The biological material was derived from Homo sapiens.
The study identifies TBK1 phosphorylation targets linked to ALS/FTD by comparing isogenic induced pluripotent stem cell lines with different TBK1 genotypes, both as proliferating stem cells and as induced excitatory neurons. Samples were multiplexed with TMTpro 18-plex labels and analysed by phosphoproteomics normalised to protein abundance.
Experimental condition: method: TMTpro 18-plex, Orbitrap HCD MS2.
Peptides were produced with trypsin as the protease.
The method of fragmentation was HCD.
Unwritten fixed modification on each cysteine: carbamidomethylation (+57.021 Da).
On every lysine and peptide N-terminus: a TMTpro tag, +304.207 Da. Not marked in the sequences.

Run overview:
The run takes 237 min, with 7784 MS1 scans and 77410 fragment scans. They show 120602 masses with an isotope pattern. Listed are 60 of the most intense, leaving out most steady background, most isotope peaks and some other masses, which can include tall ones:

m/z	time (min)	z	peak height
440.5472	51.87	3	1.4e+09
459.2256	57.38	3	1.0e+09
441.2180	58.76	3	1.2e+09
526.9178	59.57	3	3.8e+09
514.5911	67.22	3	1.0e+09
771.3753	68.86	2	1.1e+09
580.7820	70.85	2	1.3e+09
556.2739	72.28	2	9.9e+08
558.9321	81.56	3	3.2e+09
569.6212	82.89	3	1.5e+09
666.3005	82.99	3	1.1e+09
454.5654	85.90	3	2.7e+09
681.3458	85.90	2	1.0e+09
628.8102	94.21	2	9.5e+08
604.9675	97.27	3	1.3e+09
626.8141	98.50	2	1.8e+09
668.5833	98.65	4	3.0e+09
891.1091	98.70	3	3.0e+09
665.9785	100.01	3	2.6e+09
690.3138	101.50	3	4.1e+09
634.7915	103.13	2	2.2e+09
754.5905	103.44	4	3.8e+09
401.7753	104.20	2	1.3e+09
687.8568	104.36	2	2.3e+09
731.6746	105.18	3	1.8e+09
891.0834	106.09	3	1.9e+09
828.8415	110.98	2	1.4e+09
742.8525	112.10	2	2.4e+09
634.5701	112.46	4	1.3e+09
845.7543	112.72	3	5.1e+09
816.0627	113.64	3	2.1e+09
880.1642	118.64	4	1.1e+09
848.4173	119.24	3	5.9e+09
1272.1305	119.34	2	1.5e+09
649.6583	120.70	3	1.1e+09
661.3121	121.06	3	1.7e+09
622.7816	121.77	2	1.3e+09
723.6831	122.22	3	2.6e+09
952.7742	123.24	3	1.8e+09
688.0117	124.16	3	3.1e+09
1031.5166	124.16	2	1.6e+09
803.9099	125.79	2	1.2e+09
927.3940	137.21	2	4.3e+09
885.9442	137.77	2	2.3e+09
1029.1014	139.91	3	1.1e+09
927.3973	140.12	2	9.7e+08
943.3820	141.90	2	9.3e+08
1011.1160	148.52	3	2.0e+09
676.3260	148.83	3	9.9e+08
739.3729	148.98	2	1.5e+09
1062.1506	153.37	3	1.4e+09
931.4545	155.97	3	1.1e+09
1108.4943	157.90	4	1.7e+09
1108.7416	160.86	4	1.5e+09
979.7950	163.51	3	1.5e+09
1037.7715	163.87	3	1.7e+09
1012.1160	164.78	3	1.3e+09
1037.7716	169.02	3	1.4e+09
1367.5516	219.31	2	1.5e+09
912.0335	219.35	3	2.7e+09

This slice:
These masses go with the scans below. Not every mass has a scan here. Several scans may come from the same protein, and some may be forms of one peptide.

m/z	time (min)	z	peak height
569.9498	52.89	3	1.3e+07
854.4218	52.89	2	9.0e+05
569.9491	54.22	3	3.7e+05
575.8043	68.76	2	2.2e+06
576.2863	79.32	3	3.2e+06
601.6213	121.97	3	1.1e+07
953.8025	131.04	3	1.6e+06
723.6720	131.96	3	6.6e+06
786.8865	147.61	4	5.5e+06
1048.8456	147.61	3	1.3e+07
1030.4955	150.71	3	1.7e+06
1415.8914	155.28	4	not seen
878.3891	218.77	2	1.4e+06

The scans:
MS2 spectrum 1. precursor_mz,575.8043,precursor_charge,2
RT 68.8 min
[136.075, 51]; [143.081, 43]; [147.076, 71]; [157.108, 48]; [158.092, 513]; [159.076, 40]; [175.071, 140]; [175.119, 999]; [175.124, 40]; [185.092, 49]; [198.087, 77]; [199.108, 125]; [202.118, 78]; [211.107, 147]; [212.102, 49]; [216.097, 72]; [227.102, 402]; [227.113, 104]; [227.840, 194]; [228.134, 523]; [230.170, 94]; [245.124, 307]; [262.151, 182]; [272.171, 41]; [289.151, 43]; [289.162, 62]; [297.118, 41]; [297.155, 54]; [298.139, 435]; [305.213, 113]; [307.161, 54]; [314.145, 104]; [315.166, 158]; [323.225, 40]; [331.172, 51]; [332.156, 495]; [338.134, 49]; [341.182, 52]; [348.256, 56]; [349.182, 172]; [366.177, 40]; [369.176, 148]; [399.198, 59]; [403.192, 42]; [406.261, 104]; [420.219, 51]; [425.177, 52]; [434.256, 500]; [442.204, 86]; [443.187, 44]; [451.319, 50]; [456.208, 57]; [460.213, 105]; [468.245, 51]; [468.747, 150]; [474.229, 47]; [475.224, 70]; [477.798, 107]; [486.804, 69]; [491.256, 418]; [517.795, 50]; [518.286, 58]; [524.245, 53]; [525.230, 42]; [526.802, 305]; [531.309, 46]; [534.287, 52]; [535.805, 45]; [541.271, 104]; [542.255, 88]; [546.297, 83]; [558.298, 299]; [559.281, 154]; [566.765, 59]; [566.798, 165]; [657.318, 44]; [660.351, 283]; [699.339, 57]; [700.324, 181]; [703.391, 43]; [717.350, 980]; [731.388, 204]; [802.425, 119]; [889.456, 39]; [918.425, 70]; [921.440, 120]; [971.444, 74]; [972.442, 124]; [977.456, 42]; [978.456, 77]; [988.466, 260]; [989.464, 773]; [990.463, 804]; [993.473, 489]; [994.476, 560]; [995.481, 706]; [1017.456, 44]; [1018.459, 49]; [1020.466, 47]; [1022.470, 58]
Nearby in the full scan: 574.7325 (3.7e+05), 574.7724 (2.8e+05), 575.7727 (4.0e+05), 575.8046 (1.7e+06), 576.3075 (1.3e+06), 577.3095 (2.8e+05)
Ranking: {"EPEAASSR": 0.99}
Fragment assignments: 175.119 (y1) | 717.350 (y7) | 158.092 (y1-NH3) | 434.256 (b1) | 332.156 (y3-NH3) | 298.139 (int PEA) | 491.256 (y5) | 245.124 (y2-NH3) | 660.351 (b3) | 731.388 (b4) | 262.151 (y2) | 700.324 (y7-NH3) | 349.182 (y3) | 566.798 (p-H2O++) | 369.176 (int PEAA) | 802.425 (b5) | 305.213 (intact tag) | 406.261 (a1) | 699.339 (y7-H2O) | 456.208 (int PEAAS) | 331.172 (y3-H2O) | 420.219 (y4) | 157.108 (y1-H2O) | 474.229 (y5-NH3) | 531.309 (b2) | 703.391 (a4) | 403.192 (y4-NH3) | 889.456 (b6)

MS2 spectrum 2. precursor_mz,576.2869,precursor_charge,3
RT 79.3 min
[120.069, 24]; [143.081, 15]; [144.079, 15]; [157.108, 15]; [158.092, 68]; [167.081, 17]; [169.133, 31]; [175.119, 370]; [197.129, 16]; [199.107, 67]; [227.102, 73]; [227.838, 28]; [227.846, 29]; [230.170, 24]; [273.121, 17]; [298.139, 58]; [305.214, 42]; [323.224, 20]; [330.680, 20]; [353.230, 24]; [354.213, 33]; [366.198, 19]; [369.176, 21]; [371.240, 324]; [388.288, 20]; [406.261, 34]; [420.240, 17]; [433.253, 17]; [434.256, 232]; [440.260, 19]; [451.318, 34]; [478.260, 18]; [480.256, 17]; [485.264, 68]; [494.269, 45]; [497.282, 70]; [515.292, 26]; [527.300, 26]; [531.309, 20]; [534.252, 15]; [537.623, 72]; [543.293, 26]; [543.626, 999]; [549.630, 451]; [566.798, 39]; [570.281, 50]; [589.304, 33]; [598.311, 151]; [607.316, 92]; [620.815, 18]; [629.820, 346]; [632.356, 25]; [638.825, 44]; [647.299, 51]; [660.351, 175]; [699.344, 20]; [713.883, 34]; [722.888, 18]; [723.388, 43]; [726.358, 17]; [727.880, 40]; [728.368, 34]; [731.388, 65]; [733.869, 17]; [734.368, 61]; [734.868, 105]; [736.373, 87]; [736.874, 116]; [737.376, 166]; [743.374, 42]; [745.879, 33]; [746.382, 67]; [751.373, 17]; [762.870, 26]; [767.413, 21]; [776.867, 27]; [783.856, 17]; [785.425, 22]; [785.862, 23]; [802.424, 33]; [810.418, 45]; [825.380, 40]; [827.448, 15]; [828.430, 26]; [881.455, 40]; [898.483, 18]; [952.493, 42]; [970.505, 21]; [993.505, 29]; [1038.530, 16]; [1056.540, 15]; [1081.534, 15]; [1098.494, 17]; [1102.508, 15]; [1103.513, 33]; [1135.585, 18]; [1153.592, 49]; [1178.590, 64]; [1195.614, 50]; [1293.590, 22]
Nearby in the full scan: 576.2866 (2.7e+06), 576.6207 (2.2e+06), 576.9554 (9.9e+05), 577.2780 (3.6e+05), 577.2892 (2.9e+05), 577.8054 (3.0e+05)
Against scan 1, the neutral mass is about 576.24 Da heavier. The peaks in common include that scan's b1, b2, b3, b4, b5 and y1. Shifted by that mass: scan 1's y7 to 1293.590 (y12 here).
Ranking: {"EPEAASSRGS(+79.97)PVR": 0.95}
Fragment assignments: 543.626 (p-H3PO4+++) | 175.119 (y1) | 629.820 (b10-H3PO4++) | 371.240 (y3) | 434.256 (b1) | 660.351 (b3) | 598.311 (y12-H3PO4++) | 227.102 (int PE) | 497.282 (y5-H3PO4) | 158.092 (y1-NH3) | 485.264 (y10-H3PO4++) | 199.107 (int PE-CO) | 731.388 (b4) | 298.139 (int PEA) | 647.299 (y12++) | 570.281 (p-H2O+++) | 1195.614 (y12-H3PO4) | 305.214 (intact tag) | 727.880 (b12-H3PO4++) | 566.798 (b8++) | 406.261 (a1) | 802.424 (b5) | 354.213 (y3-NH3) | 169.133 (int PV-CO) | 776.867 (b12++) | 632.356 (a3) | 353.230 (y3-H2O) | 1293.590 (y12) | 369.176 (int PEAA) | 531.309 (b2) | 440.260 (y4-H3PO4) | 898.483 (y9-H3PO4) | 197.129 (int PV) | 534.252 (y10++) | 827.448 (y8-H3PO4) | 143.081 (int AA) | 157.108 (y1-H2O)

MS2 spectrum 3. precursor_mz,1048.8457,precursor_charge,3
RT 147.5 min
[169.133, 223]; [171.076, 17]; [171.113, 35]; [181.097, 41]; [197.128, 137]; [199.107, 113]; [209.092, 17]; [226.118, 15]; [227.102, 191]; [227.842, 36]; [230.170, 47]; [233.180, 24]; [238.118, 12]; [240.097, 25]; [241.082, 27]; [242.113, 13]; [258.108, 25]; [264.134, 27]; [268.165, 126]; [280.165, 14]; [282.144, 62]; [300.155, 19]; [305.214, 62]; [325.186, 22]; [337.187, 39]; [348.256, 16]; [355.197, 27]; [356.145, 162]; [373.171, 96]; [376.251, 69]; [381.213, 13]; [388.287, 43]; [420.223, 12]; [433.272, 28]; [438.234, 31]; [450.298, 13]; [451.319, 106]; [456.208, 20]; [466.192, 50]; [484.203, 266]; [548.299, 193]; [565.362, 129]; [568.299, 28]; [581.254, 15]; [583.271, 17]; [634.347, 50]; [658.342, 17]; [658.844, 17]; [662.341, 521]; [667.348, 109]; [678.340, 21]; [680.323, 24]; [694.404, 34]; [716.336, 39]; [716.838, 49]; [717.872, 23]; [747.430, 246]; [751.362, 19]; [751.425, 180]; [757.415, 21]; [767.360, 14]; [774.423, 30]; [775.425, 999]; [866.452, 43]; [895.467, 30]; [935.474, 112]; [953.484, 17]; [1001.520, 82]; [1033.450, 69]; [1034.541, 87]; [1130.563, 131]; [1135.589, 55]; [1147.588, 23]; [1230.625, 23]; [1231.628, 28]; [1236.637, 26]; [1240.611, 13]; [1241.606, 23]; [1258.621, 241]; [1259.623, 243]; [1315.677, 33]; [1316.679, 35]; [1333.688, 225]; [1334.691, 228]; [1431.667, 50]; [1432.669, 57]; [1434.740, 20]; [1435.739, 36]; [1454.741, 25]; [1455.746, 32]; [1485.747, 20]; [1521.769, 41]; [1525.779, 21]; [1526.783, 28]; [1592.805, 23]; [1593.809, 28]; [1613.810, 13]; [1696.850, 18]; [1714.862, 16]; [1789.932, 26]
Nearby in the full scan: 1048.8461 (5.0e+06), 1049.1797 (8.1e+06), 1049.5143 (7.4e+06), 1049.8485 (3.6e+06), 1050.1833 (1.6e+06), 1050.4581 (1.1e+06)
Ranking: {"AGDNIPEEQPVASTPTTVS(+79.97)DGENK": 0.98}
Fragment assignments: 775.425 (b5) | 662.341 (b4) | 484.203 (int PEEQ) | 747.430 (a5) | 1259.623 (b9 M+1) | 1258.621 (b9) | 1334.691 (y10-H3PO4 M+1) | 1333.688 (y10-H3PO4) | 169.133 (int PV-CO) | 548.299 (b3) | 227.102 (int PE) | 751.425 (y4) | 356.145 (int PEE) | 197.128 (int PV) | 1130.563 (b8) | 565.362 (y2) | 268.165 (int PVA) | 199.107 (int TP) | 935.474 (y6-H3PO4) | 667.348 (y10-H3PO4++) | 451.319 (y1) | 1034.541 (y7-H3PO4) | 1001.520 (b7) | 1033.450 (y6) | 376.251 (b1) | 282.144 (int TPT-H2O) | 305.214 (intact tag) | 1432.669 (y10 M+1) | 1135.589 (y8-H3PO4) | 1431.667 (y10) | 634.347 (a4) | 716.838 (y10++ M+1) | 866.452 (y5) | 181.097 (int TP-H2O) | 1521.769 (y12-H3PO4) | 716.336 (y10++) | 171.113 (int VA) | 694.404 (y3) | 1455.746 (b11 M+1) | 568.299 (y8-H3PO4++) | 1526.783 (b12 M+1) | 433.272 (b2) | 1231.628 (a9 M+1) | 1593.809 (y13-H3PO4 M+1) | 355.197 (int PVAS) | 1236.637 (y9-H3PO4) | 258.108 (int EQ) | 1454.741 (b11) | 240.097 (int EQ-H2O) | 680.323 (int PEEQPV) | 717.872 (y11-H3PO4++) | 1230.625 (a9) | 1592.805 (y13-H3PO4) | 325.186 (int NIP) | 757.415 (b5-H2O) | 1525.779 (b12) | 1434.740 (y11-H3PO4) | 300.155 (int TPT) | 209.092 (int PE-H2O) | 348.256 (a1) | 581.254 (int PEEQP) | 226.118 (int QP) | 1240.611 (b9-H2O)

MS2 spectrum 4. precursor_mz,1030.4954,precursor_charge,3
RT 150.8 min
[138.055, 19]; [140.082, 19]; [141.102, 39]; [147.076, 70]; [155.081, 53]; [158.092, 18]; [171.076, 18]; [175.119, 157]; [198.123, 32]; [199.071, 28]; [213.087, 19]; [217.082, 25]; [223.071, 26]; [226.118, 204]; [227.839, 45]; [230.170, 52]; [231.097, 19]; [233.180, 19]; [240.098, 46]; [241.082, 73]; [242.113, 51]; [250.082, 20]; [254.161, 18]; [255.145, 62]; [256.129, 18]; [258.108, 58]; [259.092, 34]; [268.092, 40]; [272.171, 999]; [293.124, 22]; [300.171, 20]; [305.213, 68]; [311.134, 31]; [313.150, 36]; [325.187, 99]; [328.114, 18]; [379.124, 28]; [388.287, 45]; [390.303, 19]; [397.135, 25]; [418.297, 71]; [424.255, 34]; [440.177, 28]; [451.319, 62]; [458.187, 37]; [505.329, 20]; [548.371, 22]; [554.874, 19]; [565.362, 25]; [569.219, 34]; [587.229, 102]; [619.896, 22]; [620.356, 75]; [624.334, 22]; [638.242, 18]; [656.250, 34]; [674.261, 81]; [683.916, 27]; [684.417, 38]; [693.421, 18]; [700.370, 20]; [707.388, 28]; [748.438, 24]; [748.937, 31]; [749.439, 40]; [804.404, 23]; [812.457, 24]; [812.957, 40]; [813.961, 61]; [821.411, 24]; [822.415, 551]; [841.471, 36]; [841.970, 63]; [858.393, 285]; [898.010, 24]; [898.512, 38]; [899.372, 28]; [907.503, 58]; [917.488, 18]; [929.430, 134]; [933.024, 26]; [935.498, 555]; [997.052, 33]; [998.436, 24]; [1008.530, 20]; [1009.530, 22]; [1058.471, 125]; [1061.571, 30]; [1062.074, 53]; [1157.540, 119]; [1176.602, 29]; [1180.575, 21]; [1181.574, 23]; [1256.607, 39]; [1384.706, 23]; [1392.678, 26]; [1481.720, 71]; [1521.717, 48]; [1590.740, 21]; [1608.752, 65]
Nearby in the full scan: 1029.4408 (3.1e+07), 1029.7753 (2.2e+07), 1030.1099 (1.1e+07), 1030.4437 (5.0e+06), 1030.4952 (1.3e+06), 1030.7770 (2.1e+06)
Ranking: {"LSDSDIPGSSEESPQVVEAPGTESDPR": 0.99}
Fragment assignments: 272.171 (y2) | 935.498 (b6) | 822.415 (b5) | 858.393 (y8) | 226.118 (int PQ) | 175.119 (y1) | 929.430 (y9) | 1058.471 (y10) | 1157.540 (y11) | 587.229 (int PGSSEE) | 325.187 (int PQV) | 620.356 (b3) | 241.082 (int EE-H2O) | 418.297 (b1) | 1481.720 (y14) | 305.213 (intact tag) | 1608.752 (b13) | 255.145 (y2-NH3) | 907.503 (a6) | 155.081 (int PG) | 242.113 (int PGS) | 1521.717 (b12) | 1256.607 (y12) | 458.187 (int PGSSE) | 313.150 (int SPQ) | 424.255 (int PQVV) | 259.092 (int EE) | 198.123 (int PQ-CO) | 1176.602 (b9) | 199.071 (int SE-H2O) | 707.388 (b4) | 1392.678 (b11) | 217.082 (int SE) | 804.404 (b5-H2O) | 624.334 (int PQVVEA) | 1590.740 (b13-H2O) | 505.329 (b2) | 213.087 (int DP) | 231.097 (int TE) | 390.303 (a1) | 158.092 (y1-NH3) | 254.161 (y2-H2O) | 917.488 (b6-H2O) | 256.129 (int PGT)

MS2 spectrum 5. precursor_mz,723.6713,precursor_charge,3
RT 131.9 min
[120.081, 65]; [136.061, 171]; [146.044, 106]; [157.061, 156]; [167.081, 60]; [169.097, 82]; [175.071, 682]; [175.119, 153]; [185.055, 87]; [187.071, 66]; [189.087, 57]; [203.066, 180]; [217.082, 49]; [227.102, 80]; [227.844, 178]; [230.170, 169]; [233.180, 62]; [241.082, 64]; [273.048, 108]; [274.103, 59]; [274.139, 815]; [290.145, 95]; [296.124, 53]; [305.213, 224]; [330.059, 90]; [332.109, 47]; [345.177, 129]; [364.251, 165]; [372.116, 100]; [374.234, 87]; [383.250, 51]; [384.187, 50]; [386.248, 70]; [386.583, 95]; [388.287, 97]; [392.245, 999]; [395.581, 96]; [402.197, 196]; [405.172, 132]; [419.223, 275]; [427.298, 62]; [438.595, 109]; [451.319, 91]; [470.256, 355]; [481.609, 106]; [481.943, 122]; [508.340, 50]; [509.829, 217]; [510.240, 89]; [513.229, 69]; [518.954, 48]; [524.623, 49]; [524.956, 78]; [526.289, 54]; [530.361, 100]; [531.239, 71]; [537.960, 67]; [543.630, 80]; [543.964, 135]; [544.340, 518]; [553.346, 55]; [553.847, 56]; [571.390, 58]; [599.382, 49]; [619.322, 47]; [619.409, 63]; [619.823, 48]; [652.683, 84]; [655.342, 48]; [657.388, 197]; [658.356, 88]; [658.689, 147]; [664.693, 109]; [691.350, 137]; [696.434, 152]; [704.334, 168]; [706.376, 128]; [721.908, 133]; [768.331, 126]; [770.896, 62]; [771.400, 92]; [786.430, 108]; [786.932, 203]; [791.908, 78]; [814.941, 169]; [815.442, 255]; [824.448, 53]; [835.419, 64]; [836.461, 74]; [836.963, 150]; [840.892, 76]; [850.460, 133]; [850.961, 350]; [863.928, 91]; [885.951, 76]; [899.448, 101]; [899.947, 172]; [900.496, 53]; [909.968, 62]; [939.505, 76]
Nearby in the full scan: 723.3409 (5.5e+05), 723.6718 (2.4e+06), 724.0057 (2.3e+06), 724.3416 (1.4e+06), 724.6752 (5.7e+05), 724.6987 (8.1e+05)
Ranking: {"SPPKS(+79.97)PEEEGAVS(+79.97)S": 0.75, "SPPKS(+79.97)PEEEGAVSS(+79.97)": 0.20}
The site of the modification is ambiguous.
Fragment assignments under the best match: 392.245 (b1) | 274.139 (y3-H3PO4) | 175.071 (y2-H3PO4) | 544.340 (b5-H3PO4++) | 815.442 (b10-H3PO4++ M+1) | 305.213 (intact tag) | 509.829 (b4++) | 786.932 (b9-H3PO4++ M+1) | 657.388 (b7-H3PO4++) | 402.197 (y5-H3PO4) | 899.947 (b11++ M+1) | 814.941 (b10-H3PO4++) | 364.251 (a1) | 721.908 (b8-H3PO4++) | 850.460 (b11-H3PO4++) | 345.177 (y4-H3PO4) | 706.376 (b7++) | 786.430 (b9-H3PO4++) | 273.048 (y2) | 899.448 (b11++) | 372.116 (y3) | 771.400 (b8++ M+1) | 863.928 (b10++) | 531.239 (y6-H3PO4) | 835.419 (b9++) | 770.896 (b8++)

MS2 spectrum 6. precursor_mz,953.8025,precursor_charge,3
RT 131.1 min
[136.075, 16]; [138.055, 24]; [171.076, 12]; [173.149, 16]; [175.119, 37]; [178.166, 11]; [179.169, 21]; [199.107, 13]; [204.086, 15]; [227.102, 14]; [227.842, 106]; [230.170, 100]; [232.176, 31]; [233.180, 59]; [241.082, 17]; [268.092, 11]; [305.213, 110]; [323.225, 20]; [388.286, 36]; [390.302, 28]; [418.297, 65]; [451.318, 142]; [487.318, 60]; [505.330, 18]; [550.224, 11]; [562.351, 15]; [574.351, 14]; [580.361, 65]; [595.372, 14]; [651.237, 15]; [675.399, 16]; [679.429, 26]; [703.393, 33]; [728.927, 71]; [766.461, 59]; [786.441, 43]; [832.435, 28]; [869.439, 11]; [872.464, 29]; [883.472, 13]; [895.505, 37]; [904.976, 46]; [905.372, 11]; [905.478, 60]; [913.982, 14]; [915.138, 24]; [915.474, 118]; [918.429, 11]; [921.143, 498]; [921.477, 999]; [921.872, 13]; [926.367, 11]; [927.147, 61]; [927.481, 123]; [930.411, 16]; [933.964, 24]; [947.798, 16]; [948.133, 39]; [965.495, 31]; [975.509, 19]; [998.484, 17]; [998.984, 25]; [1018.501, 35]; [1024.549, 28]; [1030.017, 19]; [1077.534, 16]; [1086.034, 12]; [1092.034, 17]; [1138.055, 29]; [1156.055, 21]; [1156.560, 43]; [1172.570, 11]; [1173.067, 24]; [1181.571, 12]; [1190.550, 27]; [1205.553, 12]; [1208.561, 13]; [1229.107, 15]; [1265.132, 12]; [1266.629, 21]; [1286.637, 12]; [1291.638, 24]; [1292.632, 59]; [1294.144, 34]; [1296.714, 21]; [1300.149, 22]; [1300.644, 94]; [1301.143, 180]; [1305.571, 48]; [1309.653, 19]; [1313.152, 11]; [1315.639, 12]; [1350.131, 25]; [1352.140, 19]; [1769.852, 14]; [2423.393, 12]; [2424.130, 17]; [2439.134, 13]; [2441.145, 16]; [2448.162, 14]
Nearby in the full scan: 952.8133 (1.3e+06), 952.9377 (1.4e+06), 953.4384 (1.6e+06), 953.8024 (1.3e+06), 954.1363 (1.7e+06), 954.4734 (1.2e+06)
Ranking: {"LSS(+79.97)EEGEGDDKEESVEK": 0.65, "LS(+79.97)SEEGEGDDKEESVEK": 0.35}
The site of the modification is ambiguous.
Fragment assignments under the best match: 921.477 (p-H3PO4+++ M+1) | 921.143 (p-H3PO4+++) | 451.318 (y1) | 305.213 (intact tag) | 728.927 (y7++) | 418.297 (b1) | 580.361 (y2) | 487.318 (b2-H2O) | 766.461 (y4) | 1305.571 (b10-H3PO4) | 1156.560 (b16-H3PO4++ M+1) | 786.441 (y8++) | 948.133 (p-NH3+++) | 895.505 (y5) | 1018.501 (b7-H3PO4) | 703.393 (b4-H3PO4) | 965.495 (y12++) | 872.464 (y10++) | 1024.549 (y6) | 390.302 (a1) | 832.435 (b5-H3PO4) | 1190.550 (b9-H3PO4) | 679.429 (y3) | 998.984 (b13-H3PO4++ M+1) | 933.964 (b12-H3PO4++) | 1173.067 (y16-H3PO4++ M+1) | 1156.055 (b16-H3PO4++) | 1030.017 (y13++) | 505.330 (b2) | 998.484 (b13-H3PO4++) | 930.411 (b5) | 947.798 (p-H2O+++) | 562.351 (y2-H2O) | 574.351 (b3-H3PO4) | 1086.034 (y14-NH3++) | 1172.570 (y16-H3PO4++) | 869.439 (b11-H3PO4++) | 918.429 (b11++)

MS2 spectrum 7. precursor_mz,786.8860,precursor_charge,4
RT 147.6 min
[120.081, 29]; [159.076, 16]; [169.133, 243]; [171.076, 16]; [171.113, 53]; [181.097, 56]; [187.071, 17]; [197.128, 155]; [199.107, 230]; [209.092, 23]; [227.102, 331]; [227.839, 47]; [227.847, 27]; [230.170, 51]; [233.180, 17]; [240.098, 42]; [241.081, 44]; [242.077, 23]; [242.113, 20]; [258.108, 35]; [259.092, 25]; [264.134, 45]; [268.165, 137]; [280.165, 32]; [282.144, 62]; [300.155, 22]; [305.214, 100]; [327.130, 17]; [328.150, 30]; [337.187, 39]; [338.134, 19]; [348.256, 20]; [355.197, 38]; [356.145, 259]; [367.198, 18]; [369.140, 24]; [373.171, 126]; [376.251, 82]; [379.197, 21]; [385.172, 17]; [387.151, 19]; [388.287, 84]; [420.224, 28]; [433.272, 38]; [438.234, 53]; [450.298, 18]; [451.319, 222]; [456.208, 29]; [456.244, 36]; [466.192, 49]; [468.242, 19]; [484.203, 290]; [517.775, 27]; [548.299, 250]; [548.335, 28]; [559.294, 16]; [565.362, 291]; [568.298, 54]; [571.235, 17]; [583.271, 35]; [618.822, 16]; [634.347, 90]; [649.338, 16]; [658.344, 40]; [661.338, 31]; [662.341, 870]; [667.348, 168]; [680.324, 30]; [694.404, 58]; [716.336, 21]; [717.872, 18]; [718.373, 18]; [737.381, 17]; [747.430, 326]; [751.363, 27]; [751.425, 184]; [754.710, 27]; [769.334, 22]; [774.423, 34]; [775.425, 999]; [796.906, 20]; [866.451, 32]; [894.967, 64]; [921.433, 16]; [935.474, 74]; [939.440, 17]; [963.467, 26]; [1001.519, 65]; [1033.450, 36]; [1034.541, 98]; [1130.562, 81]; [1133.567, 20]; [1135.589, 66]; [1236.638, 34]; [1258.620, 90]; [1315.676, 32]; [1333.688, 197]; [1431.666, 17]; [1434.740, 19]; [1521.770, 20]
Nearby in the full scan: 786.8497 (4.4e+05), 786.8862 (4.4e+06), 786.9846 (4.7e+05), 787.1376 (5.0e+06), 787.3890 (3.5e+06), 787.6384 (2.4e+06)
Same neutral mass as scan 3, in a different charge state and at about the same time. Recurring here: that scan's y1, y2, y3, y4, y5, y6, y10 and y10++.
Ranking: {"AGDNIPEEQPVASTPTTVS(+79.97)DGENK": 0.99}
Fragment assignments: 775.425 (b5) | 662.341 (b4) | 227.102 (int PE) | 747.430 (a5) | 565.362 (y2) | 484.203 (int PEEQ) | 356.145 (int PEE) | 548.299 (b3) | 169.133 (int PV-CO) | 199.107 (int TP) | 451.319 (y1) | 1333.688 (y10-H3PO4) | 751.425 (y4) | 667.348 (y10-H3PO4++) | 197.128 (int PV) | 268.165 (int PVA) | 305.214 (intact tag) | 1034.541 (y7-H3PO4) | 634.347 (a4) | 1258.620 (b9) | 376.251 (b1) | 1130.562 (b8) | 935.474 (y6-H3PO4) | 1135.589 (y8-H3PO4) | 1001.519 (b7) | 894.967 (y15-H3PO4++) | 282.144 (int TPT-H2O) | 694.404 (y3) | 181.097 (int TP-H2O) | 568.298 (y8-H3PO4++) | 171.113 (int VA) | 241.081 (int EE-H2O) | 240.098 (int EQ-H2O) | 433.272 (b2) | 355.197 (int PVAS) | 456.244 (int PVAST) | 1033.450 (y6) | 258.108 (int EQ) | 1236.638 (y9-H3PO4) | 866.451 (y5) | 680.324 (int PEEQPV) | 548.335 (y2-NH3) | 517.775 (y7-H3PO4++) | 259.092 (int EE) | 369.140 (int EEQ-H2O) | 209.092 (int PE-H2O) | 300.155 (int TPT) | 716.336 (y10++) | 348.256 (a1) | 796.906 (y13-H3PO4++) | 1521.770 (y12-H3PO4) | 468.242 (y6-H3PO4++) | 387.151 (int EEQ) | 338.134 (int PEE-H2O) | 1434.740 (y11-H3PO4) | 718.373 (y11-H3PO4++ M+1) | 717.872 (y11-H3PO4++) | 187.071 (int GE) | 1431.666 (y10) | 159.076 (int AS) | 618.822 (y9-H3PO4++)

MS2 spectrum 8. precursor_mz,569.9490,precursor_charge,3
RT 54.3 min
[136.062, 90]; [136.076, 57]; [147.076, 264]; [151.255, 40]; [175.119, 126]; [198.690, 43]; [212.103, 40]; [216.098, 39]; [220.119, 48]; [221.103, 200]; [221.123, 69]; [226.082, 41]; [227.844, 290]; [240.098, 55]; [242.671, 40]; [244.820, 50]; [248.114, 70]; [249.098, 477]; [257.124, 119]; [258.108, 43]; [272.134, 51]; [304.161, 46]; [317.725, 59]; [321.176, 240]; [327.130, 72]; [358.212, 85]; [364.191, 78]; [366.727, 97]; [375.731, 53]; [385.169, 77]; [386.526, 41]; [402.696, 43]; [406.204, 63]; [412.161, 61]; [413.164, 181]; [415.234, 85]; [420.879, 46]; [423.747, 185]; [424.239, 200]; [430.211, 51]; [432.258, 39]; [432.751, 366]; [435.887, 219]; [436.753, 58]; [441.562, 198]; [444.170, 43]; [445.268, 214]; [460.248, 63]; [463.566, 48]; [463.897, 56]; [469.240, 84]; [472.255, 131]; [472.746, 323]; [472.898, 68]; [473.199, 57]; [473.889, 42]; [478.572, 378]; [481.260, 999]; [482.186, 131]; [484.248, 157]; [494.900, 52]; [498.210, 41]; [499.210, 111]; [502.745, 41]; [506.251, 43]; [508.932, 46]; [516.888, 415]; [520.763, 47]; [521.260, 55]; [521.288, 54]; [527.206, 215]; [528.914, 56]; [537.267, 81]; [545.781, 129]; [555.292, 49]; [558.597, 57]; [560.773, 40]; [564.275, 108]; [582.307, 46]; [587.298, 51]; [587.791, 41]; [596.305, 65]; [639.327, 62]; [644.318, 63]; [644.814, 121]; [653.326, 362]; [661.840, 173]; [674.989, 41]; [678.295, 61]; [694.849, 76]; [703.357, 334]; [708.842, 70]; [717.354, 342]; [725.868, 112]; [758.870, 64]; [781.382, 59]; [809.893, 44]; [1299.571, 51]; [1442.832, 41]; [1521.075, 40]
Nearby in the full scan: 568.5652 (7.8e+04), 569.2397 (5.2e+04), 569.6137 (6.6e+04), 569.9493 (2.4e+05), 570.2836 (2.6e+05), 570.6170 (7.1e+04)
Ranking: {"RRDNDETNQQGA": 0.99}
Fragment assignments: 481.260 (b5++) | 653.326 (b8++) | 717.354 (b9++) | 472.746 (b5-NH3++) | 147.076 (y2) | 423.747 (b4++) | 472.255 (b5-H2O++) | 545.781 (b6++) | 644.814 (b8-NH3++) | 257.124 (y3-H2O) | 564.275 (p-NH3+++) | 366.727 (b3++) | 415.234 (b4-NH3++) | 358.212 (b3-NH3++) | 537.267 (b6-NH3++) | 708.842 (b9-NH3++) | 596.305 (b7++) | 644.318 (b8-H2O++) | 781.382 (b10++) | 473.199 (int ETNQ) | 587.298 (b7-H2O++) | 809.893 (b11++) | 258.108 (y3-NH3) | 587.791 (b7-NH3++)

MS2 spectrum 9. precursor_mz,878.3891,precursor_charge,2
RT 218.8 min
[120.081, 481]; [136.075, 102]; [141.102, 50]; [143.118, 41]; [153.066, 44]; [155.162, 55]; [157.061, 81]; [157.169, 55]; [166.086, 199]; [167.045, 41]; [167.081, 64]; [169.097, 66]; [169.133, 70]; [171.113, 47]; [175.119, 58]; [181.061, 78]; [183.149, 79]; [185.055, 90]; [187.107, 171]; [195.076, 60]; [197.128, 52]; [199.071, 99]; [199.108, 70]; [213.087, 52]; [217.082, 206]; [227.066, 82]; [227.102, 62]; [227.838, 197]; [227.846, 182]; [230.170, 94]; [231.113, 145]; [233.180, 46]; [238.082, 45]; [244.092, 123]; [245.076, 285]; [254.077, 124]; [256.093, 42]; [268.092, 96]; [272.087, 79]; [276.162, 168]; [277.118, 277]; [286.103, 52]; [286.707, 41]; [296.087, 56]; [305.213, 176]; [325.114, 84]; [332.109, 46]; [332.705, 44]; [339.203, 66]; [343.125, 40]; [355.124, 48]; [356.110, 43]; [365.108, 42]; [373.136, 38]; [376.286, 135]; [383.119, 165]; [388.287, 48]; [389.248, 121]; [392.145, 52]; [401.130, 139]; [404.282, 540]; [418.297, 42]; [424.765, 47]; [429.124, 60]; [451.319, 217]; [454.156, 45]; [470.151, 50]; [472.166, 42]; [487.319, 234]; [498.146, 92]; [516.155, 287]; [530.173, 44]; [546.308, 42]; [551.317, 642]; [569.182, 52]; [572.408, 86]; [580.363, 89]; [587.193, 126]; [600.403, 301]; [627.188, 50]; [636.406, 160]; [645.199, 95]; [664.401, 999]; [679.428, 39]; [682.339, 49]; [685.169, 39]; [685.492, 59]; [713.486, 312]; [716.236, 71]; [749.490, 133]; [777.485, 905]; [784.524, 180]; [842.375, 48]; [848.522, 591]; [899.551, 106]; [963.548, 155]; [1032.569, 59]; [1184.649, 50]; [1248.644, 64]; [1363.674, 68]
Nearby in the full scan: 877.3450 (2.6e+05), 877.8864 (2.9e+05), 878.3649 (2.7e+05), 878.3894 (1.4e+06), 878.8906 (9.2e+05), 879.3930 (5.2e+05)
Ranking: {"VM(+15.99)LLADS(+79.97)SEDEF": 0.60, "VM(+15.99)LLADSS(+79.97)EDEF": 0.35}
The site of the modification is ambiguous.
Fragment assignments under the best match: 664.401 (b3) | 777.485 (b4) | 551.317 (b2) | 848.522 (b5) | 404.282 (b1) | 120.081 (imm F) | 713.486 (b4-CH4SO) | 600.403 (b3-CH4SO) | 245.076 (int ED) | 277.118 (y2-H2O) | 487.319 (b2-CH4SO) | 217.082 (int SE) | 166.086 (y1) | 784.524 (b5-CH4SO) | 305.213 (intact tag) | 636.406 (a3) | 963.548 (b6) | 376.286 (a1) | 749.490 (a4) | 899.551 (b6-CH4SO) | 199.071 (int SE-H2O) | 227.066 (int ED-H2O) | 1363.674 (b10-H3PO4) | 1248.644 (b9-H3PO4) | 1032.569 (b7-H3PO4) | 392.145 (y3-H2O) | 332.109 (int SED)

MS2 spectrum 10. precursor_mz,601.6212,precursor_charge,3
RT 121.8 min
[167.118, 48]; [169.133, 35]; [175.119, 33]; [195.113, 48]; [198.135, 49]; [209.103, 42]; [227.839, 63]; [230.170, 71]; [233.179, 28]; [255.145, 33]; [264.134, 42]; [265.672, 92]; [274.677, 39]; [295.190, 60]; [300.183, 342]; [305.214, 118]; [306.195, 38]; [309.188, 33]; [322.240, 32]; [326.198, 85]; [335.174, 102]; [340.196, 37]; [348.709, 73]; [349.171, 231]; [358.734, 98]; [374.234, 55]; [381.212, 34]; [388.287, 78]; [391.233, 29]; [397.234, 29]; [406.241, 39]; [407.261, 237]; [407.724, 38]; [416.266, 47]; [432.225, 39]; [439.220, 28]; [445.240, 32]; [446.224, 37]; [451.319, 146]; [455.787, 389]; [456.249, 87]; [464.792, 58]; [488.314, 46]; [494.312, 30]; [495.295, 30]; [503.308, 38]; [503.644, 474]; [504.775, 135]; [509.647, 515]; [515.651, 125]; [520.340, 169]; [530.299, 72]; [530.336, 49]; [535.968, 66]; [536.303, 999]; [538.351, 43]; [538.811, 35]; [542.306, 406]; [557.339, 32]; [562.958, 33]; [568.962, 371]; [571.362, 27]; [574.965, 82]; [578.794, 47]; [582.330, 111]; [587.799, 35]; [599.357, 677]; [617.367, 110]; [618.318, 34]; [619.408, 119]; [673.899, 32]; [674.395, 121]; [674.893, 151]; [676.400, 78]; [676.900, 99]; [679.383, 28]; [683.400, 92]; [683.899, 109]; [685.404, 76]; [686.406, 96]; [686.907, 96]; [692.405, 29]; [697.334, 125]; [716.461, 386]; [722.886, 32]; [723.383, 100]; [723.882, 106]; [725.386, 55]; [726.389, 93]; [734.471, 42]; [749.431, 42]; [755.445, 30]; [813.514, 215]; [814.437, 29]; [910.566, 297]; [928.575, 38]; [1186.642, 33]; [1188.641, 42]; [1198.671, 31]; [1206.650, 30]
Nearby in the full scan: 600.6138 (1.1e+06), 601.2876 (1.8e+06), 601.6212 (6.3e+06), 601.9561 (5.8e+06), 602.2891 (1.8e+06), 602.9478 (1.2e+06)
Ranking: {"S(+79.97)RS(+79.97)PPPVS(+79.97)K": 0.98}
Fragment assignments: 455.787 (y6-H3PO4++) | 716.461 (y4-H3PO4) | 568.962 (p-H3PO4+++) | 910.566 (y6-H3PO4) | 407.261 (y5-H3PO4++) | 349.171 (b3-H3PO4++) | 813.514 (y5-H3PO4) | 520.340 (y2-H3PO4) | 451.319 (y1) | 504.775 (y6++) | 697.334 (b3-H3PO4) | 619.408 (y3-H3PO4) | 305.214 (intact tag) | 358.734 (y4-H3PO4++) | 265.672 (b2-H3PO4++) | 456.249 (y5++) | 530.336 (b2-H3PO4) | 407.724 (y4++) | 446.224 (b5-H3PO4++) | 618.318 (y2) | 814.437 (y4) | 391.233 (int PPPV)

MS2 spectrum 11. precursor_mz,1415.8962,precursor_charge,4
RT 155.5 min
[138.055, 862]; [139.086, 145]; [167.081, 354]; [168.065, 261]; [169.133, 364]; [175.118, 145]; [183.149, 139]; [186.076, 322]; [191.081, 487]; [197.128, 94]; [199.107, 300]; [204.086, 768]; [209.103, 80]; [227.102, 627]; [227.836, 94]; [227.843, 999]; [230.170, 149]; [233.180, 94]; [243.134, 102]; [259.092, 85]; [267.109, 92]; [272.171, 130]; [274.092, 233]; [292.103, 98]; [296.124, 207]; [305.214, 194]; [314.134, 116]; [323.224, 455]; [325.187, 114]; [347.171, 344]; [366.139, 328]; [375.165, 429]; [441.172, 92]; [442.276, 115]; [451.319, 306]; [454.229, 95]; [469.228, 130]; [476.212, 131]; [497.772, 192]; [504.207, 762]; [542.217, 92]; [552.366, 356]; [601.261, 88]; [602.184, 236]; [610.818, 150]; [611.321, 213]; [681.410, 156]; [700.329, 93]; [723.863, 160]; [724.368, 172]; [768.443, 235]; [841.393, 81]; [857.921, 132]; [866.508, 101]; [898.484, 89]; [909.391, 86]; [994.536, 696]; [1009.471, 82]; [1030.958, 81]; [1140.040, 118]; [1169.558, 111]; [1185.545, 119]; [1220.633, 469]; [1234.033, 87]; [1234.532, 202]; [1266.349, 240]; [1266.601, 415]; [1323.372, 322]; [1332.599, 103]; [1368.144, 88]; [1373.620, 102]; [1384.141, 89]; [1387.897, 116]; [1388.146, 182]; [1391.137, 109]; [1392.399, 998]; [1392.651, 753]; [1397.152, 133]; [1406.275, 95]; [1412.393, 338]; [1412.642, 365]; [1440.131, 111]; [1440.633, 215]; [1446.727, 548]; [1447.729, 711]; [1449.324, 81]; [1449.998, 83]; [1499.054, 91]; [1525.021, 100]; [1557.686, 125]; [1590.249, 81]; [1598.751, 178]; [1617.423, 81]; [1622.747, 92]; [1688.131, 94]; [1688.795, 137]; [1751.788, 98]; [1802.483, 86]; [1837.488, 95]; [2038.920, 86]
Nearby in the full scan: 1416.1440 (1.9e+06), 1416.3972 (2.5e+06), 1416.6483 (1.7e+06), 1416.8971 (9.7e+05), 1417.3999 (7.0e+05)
Ranking: unassigned

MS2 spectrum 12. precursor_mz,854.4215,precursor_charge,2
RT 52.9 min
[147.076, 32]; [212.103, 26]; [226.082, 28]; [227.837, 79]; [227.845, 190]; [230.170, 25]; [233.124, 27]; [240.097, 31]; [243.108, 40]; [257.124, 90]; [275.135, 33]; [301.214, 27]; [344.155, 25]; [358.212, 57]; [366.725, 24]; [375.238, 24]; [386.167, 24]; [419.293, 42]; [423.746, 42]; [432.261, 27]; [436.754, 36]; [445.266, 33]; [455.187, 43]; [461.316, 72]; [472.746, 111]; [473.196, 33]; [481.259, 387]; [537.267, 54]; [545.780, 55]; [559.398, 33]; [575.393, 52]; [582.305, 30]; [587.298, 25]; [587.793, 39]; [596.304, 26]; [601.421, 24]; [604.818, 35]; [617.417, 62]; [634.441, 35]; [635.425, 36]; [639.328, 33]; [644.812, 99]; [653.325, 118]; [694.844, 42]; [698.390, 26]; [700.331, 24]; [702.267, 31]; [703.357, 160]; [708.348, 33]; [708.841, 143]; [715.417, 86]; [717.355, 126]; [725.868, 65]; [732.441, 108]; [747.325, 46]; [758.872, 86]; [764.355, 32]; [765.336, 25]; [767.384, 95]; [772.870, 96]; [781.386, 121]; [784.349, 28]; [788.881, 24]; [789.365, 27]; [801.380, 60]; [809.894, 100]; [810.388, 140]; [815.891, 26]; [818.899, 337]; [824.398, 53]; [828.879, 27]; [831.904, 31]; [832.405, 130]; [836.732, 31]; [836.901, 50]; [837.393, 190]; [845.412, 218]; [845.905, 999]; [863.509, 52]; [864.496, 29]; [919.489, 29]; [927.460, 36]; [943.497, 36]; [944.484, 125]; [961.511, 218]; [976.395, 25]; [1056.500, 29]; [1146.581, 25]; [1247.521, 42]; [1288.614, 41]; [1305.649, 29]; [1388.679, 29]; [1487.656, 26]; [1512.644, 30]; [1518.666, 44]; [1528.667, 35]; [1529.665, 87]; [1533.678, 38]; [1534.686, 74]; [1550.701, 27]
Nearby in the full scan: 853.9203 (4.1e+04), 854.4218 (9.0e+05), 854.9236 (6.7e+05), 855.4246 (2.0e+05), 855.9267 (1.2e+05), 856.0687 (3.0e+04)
The same neutral mass as scan 8, at another charge. Shared peaks include scan 8's b6++, b7++, b8++, b9++, b10++, b11++ and y2.
Ranking: {"RRDNDETNQQGA": 0.99}
Fragment assignments: 845.905 (p-NH3++) | 845.412 (p-H2O++) | 961.511 (b5) | 708.841 (b9-NH3++) | 717.355 (b9++) | 944.484 (b5-NH3) | 781.386 (b10++) | 653.325 (b8++) | 732.441 (b3) | 809.894 (b11++) | 644.812 (b8-NH3++) | 772.870 (b10-NH3++) | 257.124 (y3-H2O) | 715.417 (b3-NH3) | 461.316 (b1) | 617.417 (b2) | 801.380 (b11-NH3++) | 545.780 (b6++) | 537.267 (b6-NH3++) | 747.325 (y7) | 1247.521 (y11) | 1288.614 (b8-NH3) | 243.108 (int NQ) | 587.793 (b7-NH3++) | 943.497 (b5-H2O) | 275.135 (y3) | 473.196 (int ETNQ) | 708.348 (b9-H2O++) | 147.076 (y2) | 1305.649 (b8) | 596.304 (b7++) | 976.395 (y9) | 587.298 (b7-H2O++) | 344.155 (int TNQ) | 386.167 (y4-NH3)

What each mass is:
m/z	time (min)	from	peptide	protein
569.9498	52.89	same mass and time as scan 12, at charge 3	RRDNDETNQQGA	USP39
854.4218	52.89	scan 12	RRDNDETNQQGA	USP39
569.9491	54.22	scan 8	RRDNDETNQQGA	USP39
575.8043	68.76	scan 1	EPEAASSR	USP39
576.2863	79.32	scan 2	EPEAASSRGS(+79.97)PVR	USP39
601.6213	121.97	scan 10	S(+79.97)RS(+79.97)PPPVS(+79.97)K	SRSF2
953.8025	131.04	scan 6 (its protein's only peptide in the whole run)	LSS(+79.97)EEGEGDDKEESVEK (site uncertain)	ATXN7 (rests on one peptide)
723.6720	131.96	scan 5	SPPKS(+79.97)PEEEGAVS(+79.97)S (site uncertain)	SRSF2
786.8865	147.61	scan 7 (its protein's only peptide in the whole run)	AGDNIPEEQPVASTPTTVS(+79.97)DGENK	TMX2 (rests on one peptide)
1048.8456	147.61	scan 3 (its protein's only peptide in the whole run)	AGDNIPEEQPVASTPTTVS(+79.97)DGENK	TMX2 (rests on one peptide)
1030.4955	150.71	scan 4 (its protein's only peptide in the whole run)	LSDSDIPGSSEESPQVVEAPGTESDPR	ARHGEF18 (rests on one peptide)
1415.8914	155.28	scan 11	not assigned	-
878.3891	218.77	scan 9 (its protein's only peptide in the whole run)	VM(+15.99)LLADS(+79.97)SEDEF (site uncertain)	ARMH4 (rests on one peptide)

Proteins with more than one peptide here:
- Scans 1, 2, 8 and 12: 3 peptides of Ubiquitin carboxyl-terminal hydrolase 39 (USP39, Q53GS9). These scans cover residues 37-49 and 554-565 of its 565 residues.
- Scans 5 and 10: 2 peptides of Serine/arginine-rich splicing factor 2 (SRSF2, Q01130). These scans cover residues 189-197 and 208-221 of its 221 residues.